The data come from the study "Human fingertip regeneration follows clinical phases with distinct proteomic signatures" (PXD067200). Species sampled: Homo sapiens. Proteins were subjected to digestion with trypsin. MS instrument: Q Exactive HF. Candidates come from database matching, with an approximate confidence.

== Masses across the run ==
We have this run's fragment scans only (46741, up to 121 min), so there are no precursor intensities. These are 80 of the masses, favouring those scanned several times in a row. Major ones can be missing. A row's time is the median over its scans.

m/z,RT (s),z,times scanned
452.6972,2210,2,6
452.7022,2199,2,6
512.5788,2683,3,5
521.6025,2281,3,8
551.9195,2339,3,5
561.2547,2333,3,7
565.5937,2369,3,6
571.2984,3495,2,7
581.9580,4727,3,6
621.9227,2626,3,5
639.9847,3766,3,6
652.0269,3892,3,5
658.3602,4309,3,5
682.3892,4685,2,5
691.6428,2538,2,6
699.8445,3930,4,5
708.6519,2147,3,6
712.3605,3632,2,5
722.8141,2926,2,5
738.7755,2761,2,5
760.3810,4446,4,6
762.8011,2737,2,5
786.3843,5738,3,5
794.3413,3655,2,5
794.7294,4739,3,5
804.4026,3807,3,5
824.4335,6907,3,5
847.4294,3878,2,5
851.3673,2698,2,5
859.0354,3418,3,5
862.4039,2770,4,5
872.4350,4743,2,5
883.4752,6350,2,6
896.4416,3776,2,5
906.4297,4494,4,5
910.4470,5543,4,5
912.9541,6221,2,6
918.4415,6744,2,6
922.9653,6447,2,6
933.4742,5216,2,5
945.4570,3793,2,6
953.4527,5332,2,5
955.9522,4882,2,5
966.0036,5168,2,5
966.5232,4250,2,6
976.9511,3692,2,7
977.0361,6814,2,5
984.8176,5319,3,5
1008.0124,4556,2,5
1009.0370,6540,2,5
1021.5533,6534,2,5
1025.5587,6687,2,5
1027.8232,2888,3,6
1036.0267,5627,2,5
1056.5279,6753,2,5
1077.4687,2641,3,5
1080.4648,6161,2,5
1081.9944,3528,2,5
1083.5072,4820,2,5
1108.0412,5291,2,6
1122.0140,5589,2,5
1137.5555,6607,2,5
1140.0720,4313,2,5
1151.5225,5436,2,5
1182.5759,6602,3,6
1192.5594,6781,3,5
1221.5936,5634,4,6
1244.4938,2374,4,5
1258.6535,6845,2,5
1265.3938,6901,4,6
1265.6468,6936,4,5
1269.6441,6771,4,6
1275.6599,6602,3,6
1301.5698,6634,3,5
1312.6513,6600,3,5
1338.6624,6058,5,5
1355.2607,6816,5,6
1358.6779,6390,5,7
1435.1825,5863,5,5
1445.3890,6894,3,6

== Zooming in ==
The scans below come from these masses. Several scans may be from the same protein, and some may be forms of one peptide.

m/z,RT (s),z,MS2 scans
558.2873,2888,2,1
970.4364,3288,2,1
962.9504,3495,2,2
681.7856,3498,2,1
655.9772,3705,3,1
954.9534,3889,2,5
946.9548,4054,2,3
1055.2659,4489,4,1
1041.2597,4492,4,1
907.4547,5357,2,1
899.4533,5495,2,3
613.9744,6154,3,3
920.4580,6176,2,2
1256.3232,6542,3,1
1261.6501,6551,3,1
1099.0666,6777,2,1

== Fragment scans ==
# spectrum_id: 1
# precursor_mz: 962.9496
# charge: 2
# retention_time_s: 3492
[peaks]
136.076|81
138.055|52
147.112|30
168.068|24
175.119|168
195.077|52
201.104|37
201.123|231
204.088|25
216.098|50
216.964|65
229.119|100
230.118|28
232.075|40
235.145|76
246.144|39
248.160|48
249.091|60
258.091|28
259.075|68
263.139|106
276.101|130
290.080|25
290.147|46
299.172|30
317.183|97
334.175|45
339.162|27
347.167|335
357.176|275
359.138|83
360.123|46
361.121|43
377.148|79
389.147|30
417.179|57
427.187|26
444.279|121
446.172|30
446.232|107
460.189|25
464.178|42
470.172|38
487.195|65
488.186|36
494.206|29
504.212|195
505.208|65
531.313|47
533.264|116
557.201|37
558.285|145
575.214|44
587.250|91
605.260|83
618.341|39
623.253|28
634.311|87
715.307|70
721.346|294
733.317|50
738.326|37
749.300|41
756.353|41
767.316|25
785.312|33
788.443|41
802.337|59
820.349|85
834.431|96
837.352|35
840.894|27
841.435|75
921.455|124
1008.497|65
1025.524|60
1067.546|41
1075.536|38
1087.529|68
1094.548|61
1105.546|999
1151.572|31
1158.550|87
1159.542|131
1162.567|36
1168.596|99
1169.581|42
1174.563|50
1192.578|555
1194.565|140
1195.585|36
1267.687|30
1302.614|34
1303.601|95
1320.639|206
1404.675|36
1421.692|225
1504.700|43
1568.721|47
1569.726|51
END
Peaks accounted for: -
Possible peptides: unassigned

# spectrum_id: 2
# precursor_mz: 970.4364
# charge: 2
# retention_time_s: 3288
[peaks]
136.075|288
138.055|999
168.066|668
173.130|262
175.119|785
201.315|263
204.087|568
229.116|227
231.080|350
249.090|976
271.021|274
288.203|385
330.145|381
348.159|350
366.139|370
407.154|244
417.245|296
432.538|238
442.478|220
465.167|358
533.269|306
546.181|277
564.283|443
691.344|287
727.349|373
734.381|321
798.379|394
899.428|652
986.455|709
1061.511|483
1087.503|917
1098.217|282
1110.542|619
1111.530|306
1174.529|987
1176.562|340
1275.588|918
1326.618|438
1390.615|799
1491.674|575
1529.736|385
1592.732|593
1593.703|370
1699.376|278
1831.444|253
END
Peaks accounted for:
y1	175.119
y2	288.203
y3	417.245
y4	564.283
y5	727.349
y6	798.379
y7	899.428
y8	986.455
y9	1087.503
y10	1174.529
y11	1275.588
y12	1390.615
y13	1491.674
y14	1592.732
b3	348.159
y6-CH4SO	734.381
y10-CH4SO	1110.542
y12-CH4SO	1326.618
b3-H2O	330.145
a2	173.130
int. TM[+15.9949]-H2O	231.080
int. TM[+15.9949]	249.090
int. M[+15.9949]TTD	465.167
imm(Y)	136.075
Possible peptides:
#1 VTM[+15.9949]TTDTSTSTAYM[+15.9949]ELR (high, 99%)
From: Immunoglobulin heavy variable 1-18 (IGHV1-18, A0A0C4DH31)

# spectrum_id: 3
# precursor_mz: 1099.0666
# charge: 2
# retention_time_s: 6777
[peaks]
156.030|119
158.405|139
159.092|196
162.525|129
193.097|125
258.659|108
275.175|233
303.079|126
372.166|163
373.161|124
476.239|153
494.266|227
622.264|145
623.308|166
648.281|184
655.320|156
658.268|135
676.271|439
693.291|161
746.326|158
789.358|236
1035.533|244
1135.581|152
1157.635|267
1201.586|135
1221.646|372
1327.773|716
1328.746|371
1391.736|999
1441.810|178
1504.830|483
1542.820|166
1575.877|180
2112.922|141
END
Peaks accounted for:
y4	494.266
y5	623.308
y9	1035.533
y11	1221.646
y13	1391.736
y14	1504.830
y15	1575.877
b5	622.264
b6	693.291
b6-NH3	676.271
b7-NH3	789.358
a2	193.097
int. NWA	372.166
imm(W)	159.092
Possible peptides:
#1 GYTNWAIGLSVADLIESM[+15.9949]LK (fairly high, 90%)
From: L-lactate dehydrogenase B chain (LDHB, P07195)

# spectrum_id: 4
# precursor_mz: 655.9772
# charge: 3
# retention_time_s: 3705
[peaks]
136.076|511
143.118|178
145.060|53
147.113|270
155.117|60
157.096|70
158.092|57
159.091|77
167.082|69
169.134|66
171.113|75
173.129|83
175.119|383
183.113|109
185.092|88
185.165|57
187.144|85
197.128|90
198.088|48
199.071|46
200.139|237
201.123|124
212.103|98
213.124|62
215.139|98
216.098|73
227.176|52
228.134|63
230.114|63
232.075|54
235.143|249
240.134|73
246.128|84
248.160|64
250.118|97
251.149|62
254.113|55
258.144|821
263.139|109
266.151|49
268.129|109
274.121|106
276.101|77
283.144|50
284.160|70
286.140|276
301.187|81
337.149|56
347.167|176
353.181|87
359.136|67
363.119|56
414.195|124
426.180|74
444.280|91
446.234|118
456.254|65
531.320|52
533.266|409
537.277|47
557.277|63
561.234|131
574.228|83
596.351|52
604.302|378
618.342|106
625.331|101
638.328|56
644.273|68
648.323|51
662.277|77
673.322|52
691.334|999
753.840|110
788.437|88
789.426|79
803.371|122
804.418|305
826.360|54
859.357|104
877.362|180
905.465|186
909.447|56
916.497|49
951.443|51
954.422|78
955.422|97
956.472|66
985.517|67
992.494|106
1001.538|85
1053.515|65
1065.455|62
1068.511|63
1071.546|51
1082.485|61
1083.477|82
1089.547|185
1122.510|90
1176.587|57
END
Peaks accounted for:
y1	175.119
y3	347.167
y4	446.234
y5	533.266
y6	604.302
y7	691.334
y8	804.418
y9	905.465
y10	992.494
y11	1089.547
y12	1176.587
b2	286.140
b3	414.195
b4	561.234
b5	662.277
b7	877.362
y1-NH3	158.092
y7-H2O	673.322
y11-H2O	1071.546
b2-H2O	268.129
b5-H2O	644.273
b7-H2O	859.357
a1	145.060
a2	258.144
int. VG	157.096
int. SP-H2O	167.082
int. LS-CO	173.129
int. LS-H2O	183.113
int. SP	185.092
int. TL-CO	187.144
int. TL-H2O	197.128
int. QS-H2O	198.088
int. LS	201.123
int. TQ-H2O	212.103
int. TL	215.139
int. QS	216.098
int. TQ	230.114
int. QM[+15.9949]	276.101
Possible peptides:
#1 [+57.0215]-DIQM[+15.9949]TQSPSTLSASVGDR (low, 50%)
#2 D[+57.0215]IQM[+15.9949]TQSPSTLSASVGDR (very low, 20%)
Localization is not certain.
From: Immunoglobulin kappa light chain (P0DOX7) (or a close relative), if the peptide is right

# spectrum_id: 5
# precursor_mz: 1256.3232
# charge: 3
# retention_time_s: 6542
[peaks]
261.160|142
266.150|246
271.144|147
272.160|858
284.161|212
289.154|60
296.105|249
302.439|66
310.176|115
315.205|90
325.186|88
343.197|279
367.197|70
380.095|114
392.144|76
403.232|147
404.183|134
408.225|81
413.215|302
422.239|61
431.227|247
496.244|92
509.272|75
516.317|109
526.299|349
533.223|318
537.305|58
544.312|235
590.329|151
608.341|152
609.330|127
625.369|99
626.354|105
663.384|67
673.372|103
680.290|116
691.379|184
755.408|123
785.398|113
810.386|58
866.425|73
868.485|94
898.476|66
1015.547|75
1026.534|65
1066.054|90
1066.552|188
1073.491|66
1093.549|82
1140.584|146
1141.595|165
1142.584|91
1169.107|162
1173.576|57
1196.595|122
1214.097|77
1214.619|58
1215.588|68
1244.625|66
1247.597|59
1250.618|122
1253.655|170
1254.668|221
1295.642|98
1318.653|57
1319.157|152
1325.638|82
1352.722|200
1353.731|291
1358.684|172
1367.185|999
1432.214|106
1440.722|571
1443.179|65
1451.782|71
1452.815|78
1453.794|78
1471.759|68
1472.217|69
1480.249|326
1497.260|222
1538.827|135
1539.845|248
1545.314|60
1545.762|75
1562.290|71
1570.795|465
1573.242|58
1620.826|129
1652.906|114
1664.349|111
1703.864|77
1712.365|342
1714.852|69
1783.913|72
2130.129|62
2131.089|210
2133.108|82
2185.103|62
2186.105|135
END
Peaks accounted for:
y6	810.386
y9	1196.595
y10	1295.642
y23++	1319.157
y28++	1620.826
y29++	1664.349
y32++	1783.913
b3	272.160
b4	343.197
b7	626.354
y24-H2O++	1358.684
y25-H2O++	1432.214
y27-H2O++	1562.290
y30-H2O++	1703.864
b4-H2O	325.186
b5-H2O	422.239
b6-H2O	509.272
b7-H2O	608.341
b8-H2O	755.408
b9-H2O	868.485
b10-H2O	1015.547
int. PSV-H2O	266.150
int. PSV	284.161
int. FIF	408.225
int. PSVF	431.227
int. PSVFI	544.312
int. PSVFIF	691.379
Possible peptides:
#1 TVAAPSVFIFPPSDEQLK[+42.0470]SGTASVVC[+57.0215]LLNNFYPR (very low, 30%)
From: Immunoglobulin kappa light chain (P0DOX7) (or a close relative), if the peptide is right

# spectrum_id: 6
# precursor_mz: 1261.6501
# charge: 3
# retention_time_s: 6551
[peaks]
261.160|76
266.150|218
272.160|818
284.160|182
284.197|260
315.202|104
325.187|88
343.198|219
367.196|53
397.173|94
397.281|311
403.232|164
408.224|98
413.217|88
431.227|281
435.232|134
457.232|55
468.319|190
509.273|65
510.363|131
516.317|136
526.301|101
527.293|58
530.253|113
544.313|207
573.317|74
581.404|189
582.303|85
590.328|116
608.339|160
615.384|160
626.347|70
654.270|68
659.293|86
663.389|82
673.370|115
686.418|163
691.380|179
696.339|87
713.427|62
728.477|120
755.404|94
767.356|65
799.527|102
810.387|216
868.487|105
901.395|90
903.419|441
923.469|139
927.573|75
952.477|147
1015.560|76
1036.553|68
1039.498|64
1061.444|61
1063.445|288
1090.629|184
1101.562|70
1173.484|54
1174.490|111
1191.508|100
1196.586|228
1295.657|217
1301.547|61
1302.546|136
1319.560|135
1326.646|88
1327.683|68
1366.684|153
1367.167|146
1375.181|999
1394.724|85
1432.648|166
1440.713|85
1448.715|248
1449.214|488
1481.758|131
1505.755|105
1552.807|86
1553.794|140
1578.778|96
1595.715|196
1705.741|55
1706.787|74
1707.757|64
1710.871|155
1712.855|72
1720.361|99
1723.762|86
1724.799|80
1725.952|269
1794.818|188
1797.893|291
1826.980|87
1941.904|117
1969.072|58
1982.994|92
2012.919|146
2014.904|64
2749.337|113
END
Peaks accounted for:
y3	435.232
y4	582.303
y5	696.339
y6	810.387
y7	923.469
y8	1036.553
y9	1196.586
y10	1295.657
y11	1394.724
y12	1481.758
y13	1552.807
y15	1710.871
y16	1797.893
y25++	1449.214
y26++	1505.755
b3	272.160
b4	343.198
b7	626.347
y24-H2O++	1366.684
y24-NH3++	1367.167
y25-NH3++	1440.713
b4-H2O	325.187
b6-H2O	509.273
b7-H2O	608.339
b8-H2O	755.404
b9-H2O	868.487
b10-H2O	1015.560
a4	315.202
int. PSV-H2O	266.150
int. PSV	284.160
int. PPSD	397.173
int. FIF	408.224
int. PSVF	431.227
int. PSVFI	544.313
int. PPSDEQ	654.270
int. PSVFIF	691.380
Possible peptides:
#1 TVAAPSVFIFPPSDEQLK[+58.0055]SGTASVVC[+57.0215]LLNNFYPR (very low, 35%)
From: Immunoglobulin kappa light chain (P0DOX7) (or a close relative), if the peptide is right

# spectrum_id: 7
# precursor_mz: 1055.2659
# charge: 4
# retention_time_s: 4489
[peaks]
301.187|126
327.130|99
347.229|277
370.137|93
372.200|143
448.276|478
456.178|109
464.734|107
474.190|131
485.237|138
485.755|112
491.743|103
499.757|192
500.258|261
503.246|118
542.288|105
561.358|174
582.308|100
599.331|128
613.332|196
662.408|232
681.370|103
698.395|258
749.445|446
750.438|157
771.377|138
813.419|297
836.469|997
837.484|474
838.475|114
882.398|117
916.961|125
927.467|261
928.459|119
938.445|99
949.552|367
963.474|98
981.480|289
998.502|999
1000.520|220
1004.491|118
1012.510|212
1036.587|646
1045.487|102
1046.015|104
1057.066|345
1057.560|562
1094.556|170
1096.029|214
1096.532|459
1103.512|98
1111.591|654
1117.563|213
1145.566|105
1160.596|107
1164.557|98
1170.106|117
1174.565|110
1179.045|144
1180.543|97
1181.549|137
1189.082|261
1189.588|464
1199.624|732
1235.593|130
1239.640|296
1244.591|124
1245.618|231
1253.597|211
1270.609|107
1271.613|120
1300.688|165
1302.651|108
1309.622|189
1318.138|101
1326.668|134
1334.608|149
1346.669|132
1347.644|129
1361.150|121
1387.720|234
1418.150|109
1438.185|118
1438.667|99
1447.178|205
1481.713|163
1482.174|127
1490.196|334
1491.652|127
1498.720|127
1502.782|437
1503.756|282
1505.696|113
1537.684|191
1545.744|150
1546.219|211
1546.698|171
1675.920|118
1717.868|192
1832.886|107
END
Peaks accounted for:
y3	347.229
y4	448.276
y5	561.358
y6	662.408
y7	749.445
y8	836.469
y9	949.552
y10	1036.587
y12	1300.688
y13	1387.720
y14	1502.782
y16	1717.868
y17	1832.886
y17++	916.961
y20++	1096.029
y21++	1145.566
y22++	1189.082
y23++	1253.597
y25++	1361.150
y26++	1418.150
y28++	1490.196
b4	599.331
b5	698.395
b6	813.419
b7	927.467
b8	998.502
b8++	499.757
b9	1111.591
b10	1239.640
b11	1326.668
y23-H2O++	1244.591
y27-NH3++	1438.185
b4-NH3	582.308
b5-NH3	681.370
b8-NH3	981.480
b9-NH3	1094.556
int. WK[+57.0215]	372.200
int. QWK[+57.0215]	500.258
y20++ 13C	1096.532
y22++ 13C	1189.588
Possible peptides:
#1 VQWK[+57.0215]VDNALQSGNSQESVTEQDSKDSTYSLSSTLTLSK (medium, 65%)
#2 [+57.0215]-VQWKVDNALQSGNSQESVTEQDSKDSTYSLSSTLTLSK (very low, 5%)
Localization is not certain.
From: Immunoglobulin kappa light chain (P0DOX7) (or a close relative), if the peptide is right

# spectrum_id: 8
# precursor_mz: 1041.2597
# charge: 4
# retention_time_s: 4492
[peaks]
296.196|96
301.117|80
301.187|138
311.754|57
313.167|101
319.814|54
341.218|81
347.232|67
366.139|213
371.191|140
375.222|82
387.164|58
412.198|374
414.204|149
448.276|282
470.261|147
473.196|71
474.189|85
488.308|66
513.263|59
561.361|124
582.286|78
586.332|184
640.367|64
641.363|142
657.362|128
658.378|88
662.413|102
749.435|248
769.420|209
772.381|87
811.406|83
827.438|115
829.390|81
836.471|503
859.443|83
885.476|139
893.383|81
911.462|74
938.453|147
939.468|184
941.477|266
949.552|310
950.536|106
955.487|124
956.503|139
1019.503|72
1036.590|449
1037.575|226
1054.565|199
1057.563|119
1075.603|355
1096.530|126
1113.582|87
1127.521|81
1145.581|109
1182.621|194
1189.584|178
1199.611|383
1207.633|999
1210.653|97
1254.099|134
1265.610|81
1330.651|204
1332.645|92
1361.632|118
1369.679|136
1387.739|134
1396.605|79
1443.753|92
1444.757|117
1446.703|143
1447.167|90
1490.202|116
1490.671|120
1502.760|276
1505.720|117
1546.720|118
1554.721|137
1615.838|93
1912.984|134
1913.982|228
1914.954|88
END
Peaks accounted for:
y3	347.232
y4	448.276
y5	561.361
y6	662.413
y7	749.435
y7++	375.222
y8	836.471
y9	949.552
y10	1036.590
y13	1387.739
y14	1502.760
y16++	859.443
y20++	1096.530
y22++	1189.584
y23++	1254.099
y25++	1361.632
y27++	1447.167
y28++	1490.671
y29++	1554.721
b8	941.477
b9	1054.565
b10	1182.621
b24++	1330.651
int. DNA	301.117
int. QSGN	387.164
Possible peptides:
#1 VQWKVDNALQSGNSQESVTEQ[+0.9840]DSKDSTYSLSSTLTLSK (medium, 80%)
#2 VQWKVDNALQSGNSQESVTEQDSKDSTYSLSSTLTLSK as its M+1 isotope (very low, 10%)
The extra dalton could be deamidation or an isotope peak.
From: Immunoglobulin kappa light chain (P0DOX7) (or a close relative)

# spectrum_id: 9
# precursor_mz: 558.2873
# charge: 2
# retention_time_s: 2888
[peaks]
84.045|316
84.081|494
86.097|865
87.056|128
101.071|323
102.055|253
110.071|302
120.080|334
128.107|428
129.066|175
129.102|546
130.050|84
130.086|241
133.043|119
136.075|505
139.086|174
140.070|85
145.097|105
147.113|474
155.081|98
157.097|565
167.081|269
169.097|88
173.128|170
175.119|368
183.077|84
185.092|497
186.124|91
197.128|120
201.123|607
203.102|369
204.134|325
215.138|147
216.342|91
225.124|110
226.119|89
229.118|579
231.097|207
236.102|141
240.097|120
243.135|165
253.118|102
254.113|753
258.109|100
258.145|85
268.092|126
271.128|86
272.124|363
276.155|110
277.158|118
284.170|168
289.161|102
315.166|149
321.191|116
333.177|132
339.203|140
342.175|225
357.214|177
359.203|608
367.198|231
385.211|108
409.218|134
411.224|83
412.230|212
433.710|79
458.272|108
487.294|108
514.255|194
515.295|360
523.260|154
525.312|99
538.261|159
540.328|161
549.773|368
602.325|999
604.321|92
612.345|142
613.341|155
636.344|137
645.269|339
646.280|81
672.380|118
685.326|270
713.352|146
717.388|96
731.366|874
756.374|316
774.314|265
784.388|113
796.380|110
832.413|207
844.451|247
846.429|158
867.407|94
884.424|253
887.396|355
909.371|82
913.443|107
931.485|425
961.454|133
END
Peaks accounted for:
y1	175.119
y3	359.203
y4	458.272
y5	515.295
y6	602.325
y7	731.366
y8	844.451
y9	931.485
b2	185.092
b3	272.124
b4	385.211
b5	514.255
y3-NH3	342.175
y7-H2O	713.352
b2-H2O	167.081
b3-H2O	254.113
b4-H2O	367.198
a2	157.097
a4	357.214
precursor-NH3++	549.773
imm(E-H2O)	84.045
imm(L/I)	86.097
imm(E)	102.055
Possible peptides:
#1 [+26.0157]-ASSLESGVPSR (fairly high, 90%)
From: Immunoglobulin kappa light chain (P0DOX7) (or a close relative)

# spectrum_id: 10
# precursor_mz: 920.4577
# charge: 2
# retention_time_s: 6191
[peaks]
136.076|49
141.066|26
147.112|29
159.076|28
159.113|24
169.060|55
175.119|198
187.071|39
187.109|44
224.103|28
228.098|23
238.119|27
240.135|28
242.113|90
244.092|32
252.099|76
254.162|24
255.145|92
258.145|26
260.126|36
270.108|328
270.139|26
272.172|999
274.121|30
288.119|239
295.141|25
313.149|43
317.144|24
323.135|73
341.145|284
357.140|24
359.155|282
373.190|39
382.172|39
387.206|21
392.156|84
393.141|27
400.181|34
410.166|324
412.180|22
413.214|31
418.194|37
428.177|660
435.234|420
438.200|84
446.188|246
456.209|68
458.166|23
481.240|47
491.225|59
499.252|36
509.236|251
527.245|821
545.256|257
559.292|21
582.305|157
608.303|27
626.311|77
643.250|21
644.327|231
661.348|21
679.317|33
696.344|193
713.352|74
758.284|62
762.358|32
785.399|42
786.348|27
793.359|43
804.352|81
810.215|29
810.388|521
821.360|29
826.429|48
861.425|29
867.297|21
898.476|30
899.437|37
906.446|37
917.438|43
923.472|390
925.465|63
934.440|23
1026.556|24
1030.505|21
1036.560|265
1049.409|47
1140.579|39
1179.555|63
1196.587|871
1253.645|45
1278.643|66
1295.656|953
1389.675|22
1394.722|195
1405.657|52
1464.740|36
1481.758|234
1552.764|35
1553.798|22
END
Peaks accounted for:
y1	175.119
y2	272.172
y3	435.234
y4	582.305
y5	696.344
y6	810.388
y7	923.472
y8	1036.560
y9	1196.587
y10	1295.656
y11	1394.722
y12	1481.758
b2	187.071
b3	288.119
b4	359.155
b5	446.188
b6	545.256
b7	644.327
b8	804.352
b9	917.438
y2-H2O	254.162
y2-NH3	255.145
y5-NH3	679.317
y6-NH3	793.359
y7-NH3	906.446
y9-NH3	1179.555
y12-NH3	1464.740
b2-H2O	169.060
b3-H2O	270.108
b4-H2O	341.145
b5-H2O	428.177
b6-H2O	527.245
b7-H2O	626.311
b8-H2O	786.348
b9-H2O	899.437
a2	159.076
a3	260.126
a5	418.194
int. SV-CO	159.113
int. SV	187.109
int. ASV-H2O	240.135
int. ASV	258.145
int. C[+57.0215]L	274.121
int. GTAS	317.144
int. VC[+57.0215]L	373.190
int. C[+57.0215]LL	387.206
imm(Y)	136.076
Possible peptides:
#1 [+42.0106]-SGTASVVC[+57.0215]LLNNFYPR (fairly high, 85%)
From: Immunoglobulin kappa light chain (P0DOX7) (or a close relative)

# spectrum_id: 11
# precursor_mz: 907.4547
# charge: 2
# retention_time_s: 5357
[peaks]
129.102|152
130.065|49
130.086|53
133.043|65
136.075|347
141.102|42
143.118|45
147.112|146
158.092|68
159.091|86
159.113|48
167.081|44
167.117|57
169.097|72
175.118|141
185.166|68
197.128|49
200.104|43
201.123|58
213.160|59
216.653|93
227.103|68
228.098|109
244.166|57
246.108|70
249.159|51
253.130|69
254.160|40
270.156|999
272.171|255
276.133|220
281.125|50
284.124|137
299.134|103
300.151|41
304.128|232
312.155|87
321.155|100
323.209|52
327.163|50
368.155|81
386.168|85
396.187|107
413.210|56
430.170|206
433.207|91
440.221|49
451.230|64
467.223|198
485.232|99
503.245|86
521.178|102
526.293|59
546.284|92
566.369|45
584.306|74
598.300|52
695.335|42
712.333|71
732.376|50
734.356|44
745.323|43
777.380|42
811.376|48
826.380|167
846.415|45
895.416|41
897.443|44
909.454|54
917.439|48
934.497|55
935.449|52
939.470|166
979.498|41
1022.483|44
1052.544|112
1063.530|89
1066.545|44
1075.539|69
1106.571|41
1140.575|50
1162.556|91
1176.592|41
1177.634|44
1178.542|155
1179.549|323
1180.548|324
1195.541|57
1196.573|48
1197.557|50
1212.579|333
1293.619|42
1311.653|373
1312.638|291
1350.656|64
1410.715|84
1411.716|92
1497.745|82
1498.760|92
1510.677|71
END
Peaks accounted for: -
Possible peptides: not identified

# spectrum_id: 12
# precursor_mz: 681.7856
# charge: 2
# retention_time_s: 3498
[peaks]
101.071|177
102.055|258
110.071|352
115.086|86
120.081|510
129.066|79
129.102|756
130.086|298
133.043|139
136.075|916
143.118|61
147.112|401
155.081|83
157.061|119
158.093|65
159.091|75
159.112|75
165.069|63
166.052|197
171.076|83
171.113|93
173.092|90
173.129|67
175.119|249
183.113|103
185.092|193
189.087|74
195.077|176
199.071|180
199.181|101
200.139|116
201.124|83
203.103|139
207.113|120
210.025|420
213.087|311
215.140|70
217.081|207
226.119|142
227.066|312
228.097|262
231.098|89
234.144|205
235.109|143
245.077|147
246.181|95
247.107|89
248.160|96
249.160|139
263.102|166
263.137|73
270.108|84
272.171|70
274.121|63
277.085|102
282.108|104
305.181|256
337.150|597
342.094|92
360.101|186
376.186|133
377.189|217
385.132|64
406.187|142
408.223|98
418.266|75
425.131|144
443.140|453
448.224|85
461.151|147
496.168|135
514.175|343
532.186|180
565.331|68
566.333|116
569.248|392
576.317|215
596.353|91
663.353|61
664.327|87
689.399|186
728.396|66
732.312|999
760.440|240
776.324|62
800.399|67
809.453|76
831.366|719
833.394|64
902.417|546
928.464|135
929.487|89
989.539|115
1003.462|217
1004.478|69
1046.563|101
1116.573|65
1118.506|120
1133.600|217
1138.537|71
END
Peaks accounted for:
y1	175.119
y3	406.187
y4	569.248
y5	732.312
y7	902.417
y8	1003.462
y9	1118.506
b2	245.077
b3	360.101
b4	461.151
b5	532.186
y1-NH3	158.093
b2-H2O	227.066
b3-H2O	342.094
b4-H2O	443.140
b5-H2O	514.175
a1	102.055
a2	217.081
imm(C(cam))	133.043
imm(Y)	136.075
Possible peptides:
#1 [+42.0106]-SDDTAVYYC[+57.0215]AR (fairly high, 85%)
From: Immunoglobulin heavy variable 1-18 (IGHV1-18, A0A0C4DH31) (or a close relative)

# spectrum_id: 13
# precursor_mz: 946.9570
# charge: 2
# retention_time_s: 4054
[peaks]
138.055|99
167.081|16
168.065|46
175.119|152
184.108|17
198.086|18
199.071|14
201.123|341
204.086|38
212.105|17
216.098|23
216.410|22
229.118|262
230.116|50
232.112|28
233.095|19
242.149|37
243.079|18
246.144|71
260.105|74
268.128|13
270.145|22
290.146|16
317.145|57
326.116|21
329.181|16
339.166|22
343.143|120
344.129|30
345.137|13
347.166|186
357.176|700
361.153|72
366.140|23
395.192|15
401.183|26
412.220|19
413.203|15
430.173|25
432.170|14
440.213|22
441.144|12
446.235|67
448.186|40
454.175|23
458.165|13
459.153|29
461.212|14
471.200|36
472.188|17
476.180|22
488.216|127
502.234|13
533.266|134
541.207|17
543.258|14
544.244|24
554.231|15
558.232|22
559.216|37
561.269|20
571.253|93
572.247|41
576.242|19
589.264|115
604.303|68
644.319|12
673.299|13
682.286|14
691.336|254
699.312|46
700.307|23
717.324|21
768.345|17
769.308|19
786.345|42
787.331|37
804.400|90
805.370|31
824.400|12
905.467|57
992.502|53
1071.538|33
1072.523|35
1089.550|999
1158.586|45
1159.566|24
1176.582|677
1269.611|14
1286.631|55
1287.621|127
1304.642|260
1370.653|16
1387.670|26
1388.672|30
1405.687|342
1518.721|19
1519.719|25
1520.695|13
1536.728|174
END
Peaks accounted for:
y1	175.119
y2	290.146
y3	347.166
y4	446.235
y5	533.266
y6	604.303
y7	691.336
y9	905.467
y10	992.502
y11	1089.550
y12	1176.582
y13	1304.642
y14	1405.687
y15	1536.728
b2	229.118
b3	357.176
b4	488.216
b5	589.264
b6	717.324
y11-H2O	1071.538
y11-NH3	1072.523
y12-NH3	1159.566
y13-H2O	1286.631
y13-NH3	1287.621
y14-H2O	1387.670
y14-NH3	1388.672
y15-H2O	1518.721
b3-H2O	339.166
b5-H2O	571.253
b6-H2O	699.312
b7-H2O	786.345
b7-NH3	787.331
a2	201.123
a3	329.181
a5	561.269
int. QS-H2O	198.086
int. QS	216.098
int. QM-CO	232.112
int. MT	233.095
int. IQ	242.149
int. QM	260.105
int. TQS	317.145
int. QMT-H2O	343.143
int. QMT	361.153
int. MTQS	448.186
y15-H2O 13C	1519.719
Possible peptides:
#1 DIQMTQSPSTLSASVGDR (high, 99%)
From: Immunoglobulin kappa light chain (P0DOX7) (or a close relative)

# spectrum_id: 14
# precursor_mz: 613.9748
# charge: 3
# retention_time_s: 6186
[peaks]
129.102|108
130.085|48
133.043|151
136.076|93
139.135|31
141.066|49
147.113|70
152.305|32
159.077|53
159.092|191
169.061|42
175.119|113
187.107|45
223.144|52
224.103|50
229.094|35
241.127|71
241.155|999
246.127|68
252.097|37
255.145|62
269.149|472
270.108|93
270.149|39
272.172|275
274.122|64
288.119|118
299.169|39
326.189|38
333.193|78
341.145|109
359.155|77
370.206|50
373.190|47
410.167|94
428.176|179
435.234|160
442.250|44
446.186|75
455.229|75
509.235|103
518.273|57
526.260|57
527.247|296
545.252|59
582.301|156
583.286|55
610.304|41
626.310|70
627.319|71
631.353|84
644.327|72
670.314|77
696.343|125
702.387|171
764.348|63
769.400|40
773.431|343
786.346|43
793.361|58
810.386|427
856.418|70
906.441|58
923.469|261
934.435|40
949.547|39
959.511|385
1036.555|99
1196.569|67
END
Same neutral mass as scan 10, in a different charge state and at about the same time. Recurring here: scan 10's y1, y2, y3, y4, y5, y6, y7 and y8.
Peaks accounted for:
y1	175.119
y2	272.172
y3	435.234
y4	582.301
y5	696.343
y6	810.386
y7	923.469
y8	1036.555
b3	288.119
b4	359.155
b5	446.186
b6	545.252
b7	644.327
y2-NH3	255.145
y6-NH3	793.361
y7-NH3	906.441
b2-H2O	169.061
b3-H2O	270.108
b4-H2O	341.145
b5-H2O	428.176
b6-H2O	527.247
b7-H2O	626.310
b8-H2O	786.346
a2	159.077
int. SV	187.107
int. NN	229.094
int. C[+57.0215]L-CO	246.127
int. C[+57.0215]L	274.122
int. VC[+57.0215]L	373.190
imm(C(cam))	133.043
imm(Y)	136.076
Possible peptides:
#1 [+42.0106]-SGTASVVC[+57.0215]LLNNFYPR (fairly high, 85%)
From: Immunoglobulin kappa light chain (P0DOX7) (or a close relative)

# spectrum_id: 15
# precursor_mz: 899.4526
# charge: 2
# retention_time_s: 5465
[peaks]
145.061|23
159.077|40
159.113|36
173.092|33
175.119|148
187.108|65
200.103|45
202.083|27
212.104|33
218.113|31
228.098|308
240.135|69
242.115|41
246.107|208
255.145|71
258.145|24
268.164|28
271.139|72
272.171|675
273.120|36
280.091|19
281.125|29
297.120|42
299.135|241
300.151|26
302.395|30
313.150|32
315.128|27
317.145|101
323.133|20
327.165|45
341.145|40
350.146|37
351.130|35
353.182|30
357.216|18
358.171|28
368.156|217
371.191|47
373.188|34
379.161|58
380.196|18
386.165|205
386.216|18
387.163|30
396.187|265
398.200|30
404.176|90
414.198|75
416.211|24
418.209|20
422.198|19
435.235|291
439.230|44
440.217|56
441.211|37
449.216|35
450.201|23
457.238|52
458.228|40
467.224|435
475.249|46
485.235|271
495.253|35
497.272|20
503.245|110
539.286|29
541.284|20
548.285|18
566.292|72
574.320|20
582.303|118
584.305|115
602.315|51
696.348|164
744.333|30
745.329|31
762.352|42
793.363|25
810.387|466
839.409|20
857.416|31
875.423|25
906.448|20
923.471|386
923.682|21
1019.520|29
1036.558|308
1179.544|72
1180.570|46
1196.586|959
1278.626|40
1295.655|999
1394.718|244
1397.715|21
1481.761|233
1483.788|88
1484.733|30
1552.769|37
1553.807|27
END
Against scan 10, this peptide measures about 42.01 Da lighter. Shared peaks include scan 10's y5, y6, y7, y8, y9, y10, y11 and y12. Shifted by that mass: that scan's b2 to 145.061, b3 to 246.107, b4 to 317.145, b5 to 404.176, b6 to 503.245.
Peaks accounted for:
y1	175.119
y2	272.171
y3	435.235
y4	582.303
y5	696.348
y6	810.387
y7	923.471
y8	1036.558
y9	1196.586
y10	1295.655
y11	1394.718
y12	1481.761
b2	145.061
b3	246.107
b4	317.145
b5	404.176
b6	503.245
b7	602.315
b8	762.352
b9	875.423
y2-NH3	255.145
y3-NH3	418.209
y6-NH3	793.363
y7-NH3	906.448
y8-NH3	1019.520
y10-NH3	1278.626
b3-H2O	228.098
b4-H2O	299.135
b5-H2O	386.165
b6-H2O	485.235
b7-H2O	584.305
b8-H2O	744.333
b9-H2O	857.416
a3	218.113
a6	475.249
a7	574.320
int. GT	159.077
int. SV-CO	159.113
int. TA	173.092
int. SV	187.108
int. ASV-H2O	240.135
int. ASV	258.145
int. ASVV	357.216
int. VC[+57.0215]L	373.188
Possible peptides:
#1 SGTASVVC[+57.0215]LLNNFYPR (high, 99%)
From: Immunoglobulin kappa light chain (P0DOX7) (or a close relative)

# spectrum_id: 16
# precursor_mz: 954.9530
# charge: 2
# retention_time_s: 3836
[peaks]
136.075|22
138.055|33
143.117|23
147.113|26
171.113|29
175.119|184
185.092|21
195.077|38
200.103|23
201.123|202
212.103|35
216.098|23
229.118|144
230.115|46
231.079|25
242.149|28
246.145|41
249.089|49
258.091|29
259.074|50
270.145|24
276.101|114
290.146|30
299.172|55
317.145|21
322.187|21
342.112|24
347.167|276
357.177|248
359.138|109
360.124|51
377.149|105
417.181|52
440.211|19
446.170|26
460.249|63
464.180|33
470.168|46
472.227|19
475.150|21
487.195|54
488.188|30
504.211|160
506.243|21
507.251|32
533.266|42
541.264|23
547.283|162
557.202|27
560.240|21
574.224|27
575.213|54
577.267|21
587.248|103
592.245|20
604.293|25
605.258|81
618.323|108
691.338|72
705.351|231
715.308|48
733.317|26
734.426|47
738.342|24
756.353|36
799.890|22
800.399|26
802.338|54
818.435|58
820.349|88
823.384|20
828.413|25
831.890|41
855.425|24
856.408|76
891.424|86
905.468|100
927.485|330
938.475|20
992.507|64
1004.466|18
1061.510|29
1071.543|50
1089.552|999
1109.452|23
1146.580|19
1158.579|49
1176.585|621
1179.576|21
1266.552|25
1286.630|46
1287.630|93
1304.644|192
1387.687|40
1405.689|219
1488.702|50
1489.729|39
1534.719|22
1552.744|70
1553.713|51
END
Compared with scan 13, this peptide measures about 15.99 Da heavier. The peaks in common include scan 13's y5, y7, y9, y10, y11, y12, y13 and y14. Moved by the same mass: scan 13's b4 to 504.211, b5 to 605.258, b6 to 733.317.
Peaks accounted for:
y1	175.119
y2	290.146
y3	347.167
y5	533.266
y7	691.338
y9	905.468
y10	992.507
y11	1089.552
y12	1176.585
y13	1304.644
y14	1405.689
b2	229.118
b3	357.177
b4	504.211
b5	605.258
b6	733.317
b7	820.349
y11-H2O	1071.543
y12-H2O	1158.579
y13-H2O	1286.630
y14-H2O	1387.687
y15-H2O	1534.719
y16-H2O++	831.890
b4-CH4SO	440.211
b5-CH4SO	541.264
b5-H2O	587.248
b6-H2O	715.308
b7-CH4SO	756.353
b7-H2O	802.338
a2	201.123
a5	577.267
int. SP	185.092
int. TQ-H2O	212.103
int. QS	216.098
int. TQ	230.115
int. M[+15.9949]T-H2O	231.079
int. IQ	242.149
int. M[+15.9949]T	249.089
int. QM[+15.9949]	276.101
int. TQS	317.145
int. QM[+15.9949]T-H2O	359.138
int. QM[+15.9949]T	377.149
int. M[+15.9949]TQS	464.180
Possible peptides:
#1 DIQM[+15.9949]TQSPSTLSASVGDR (high, 99%)
From: Immunoglobulin kappa light chain (P0DOX7) (or a close relative)

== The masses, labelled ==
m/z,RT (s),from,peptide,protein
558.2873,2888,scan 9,[+26.0157]-ASSLESGVPSR,Immunoglobulin kappa light chain (P0DOX7) (or a close relative)
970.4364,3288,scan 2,VTM[+15.9949]TTDTSTSTAYM[+15.9949]ELR,IGHV1-18
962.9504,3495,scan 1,no label,-
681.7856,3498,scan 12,[+42.0106]-SDDTAVYYC[+57.0215]AR,IGHV1-18 (or a close relative)
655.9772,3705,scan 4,[+57.0215]-DIQM[+15.9949]TQSPSTLSASVGDR (uncertain),"Immunoglobulin kappa light chain (P0DOX7) (or a close relative), if the peptide is right"
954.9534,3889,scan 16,DIQM[+15.9949]TQSPSTLSASVGDR,Immunoglobulin kappa light chain (P0DOX7) (or a close relative)
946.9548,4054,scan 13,DIQMTQSPSTLSASVGDR,Immunoglobulin kappa light chain (P0DOX7) (or a close relative)
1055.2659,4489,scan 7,VQWK[+57.0215]VDNALQSGNSQESVTEQDSKDSTYSLSSTLTLSK (uncertain),"Immunoglobulin kappa light chain (P0DOX7) (or a close relative), if the peptide is right"
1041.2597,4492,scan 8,VQWKVDNALQSGNSQESVTEQ[+0.9840]DSKDSTYSLSSTLTLSK (uncertain),Immunoglobulin kappa light chain (P0DOX7) (or a close relative)
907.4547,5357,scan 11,no label,-
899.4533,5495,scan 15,SGTASVVC[+57.0215]LLNNFYPR,Immunoglobulin kappa light chain (P0DOX7) (or a close relative)
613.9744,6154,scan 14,[+42.0106]-SGTASVVC[+57.0215]LLNNFYPR,Immunoglobulin kappa light chain (P0DOX7) (or a close relative)
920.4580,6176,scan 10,[+42.0106]-SGTASVVC[+57.0215]LLNNFYPR,Immunoglobulin kappa light chain (P0DOX7) (or a close relative)
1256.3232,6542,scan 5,TVAAPSVFIFPPSDEQLK[+42.0470]SGTASVVC[+57.0215]LLNNFYPR (only a guess),"Immunoglobulin kappa light chain (P0DOX7) (or a close relative), if the peptide is right"
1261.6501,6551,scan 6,TVAAPSVFIFPPSDEQLK[+58.0055]SGTASVVC[+57.0215]LLNNFYPR (only a guess),"Immunoglobulin kappa light chain (P0DOX7) (or a close relative), if the peptide is right"
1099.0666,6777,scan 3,GYTNWAIGLSVADLIESM[+15.9949]LK,LDHB

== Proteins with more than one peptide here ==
- Scans 2 and 12: 2 peptides of Immunoglobulin heavy variable 1-18 (IGHV1-18, A0A0C4DH31). These scans cover residues 87-103 and 107-117 of its 117 residues. 1 of the peptides could also come from a close relative.
- Scans 8, 9, 10, 13, 14, 15 and 16: 4 peptides of Immunoglobulin kappa light chain (P0DOX7). These scans cover residues 1-18, 51-61, 127-142 and 146-183 of its 214 residues. Each could also come from a close relative. Scans 4, 5, 6 and 7 may belong here too.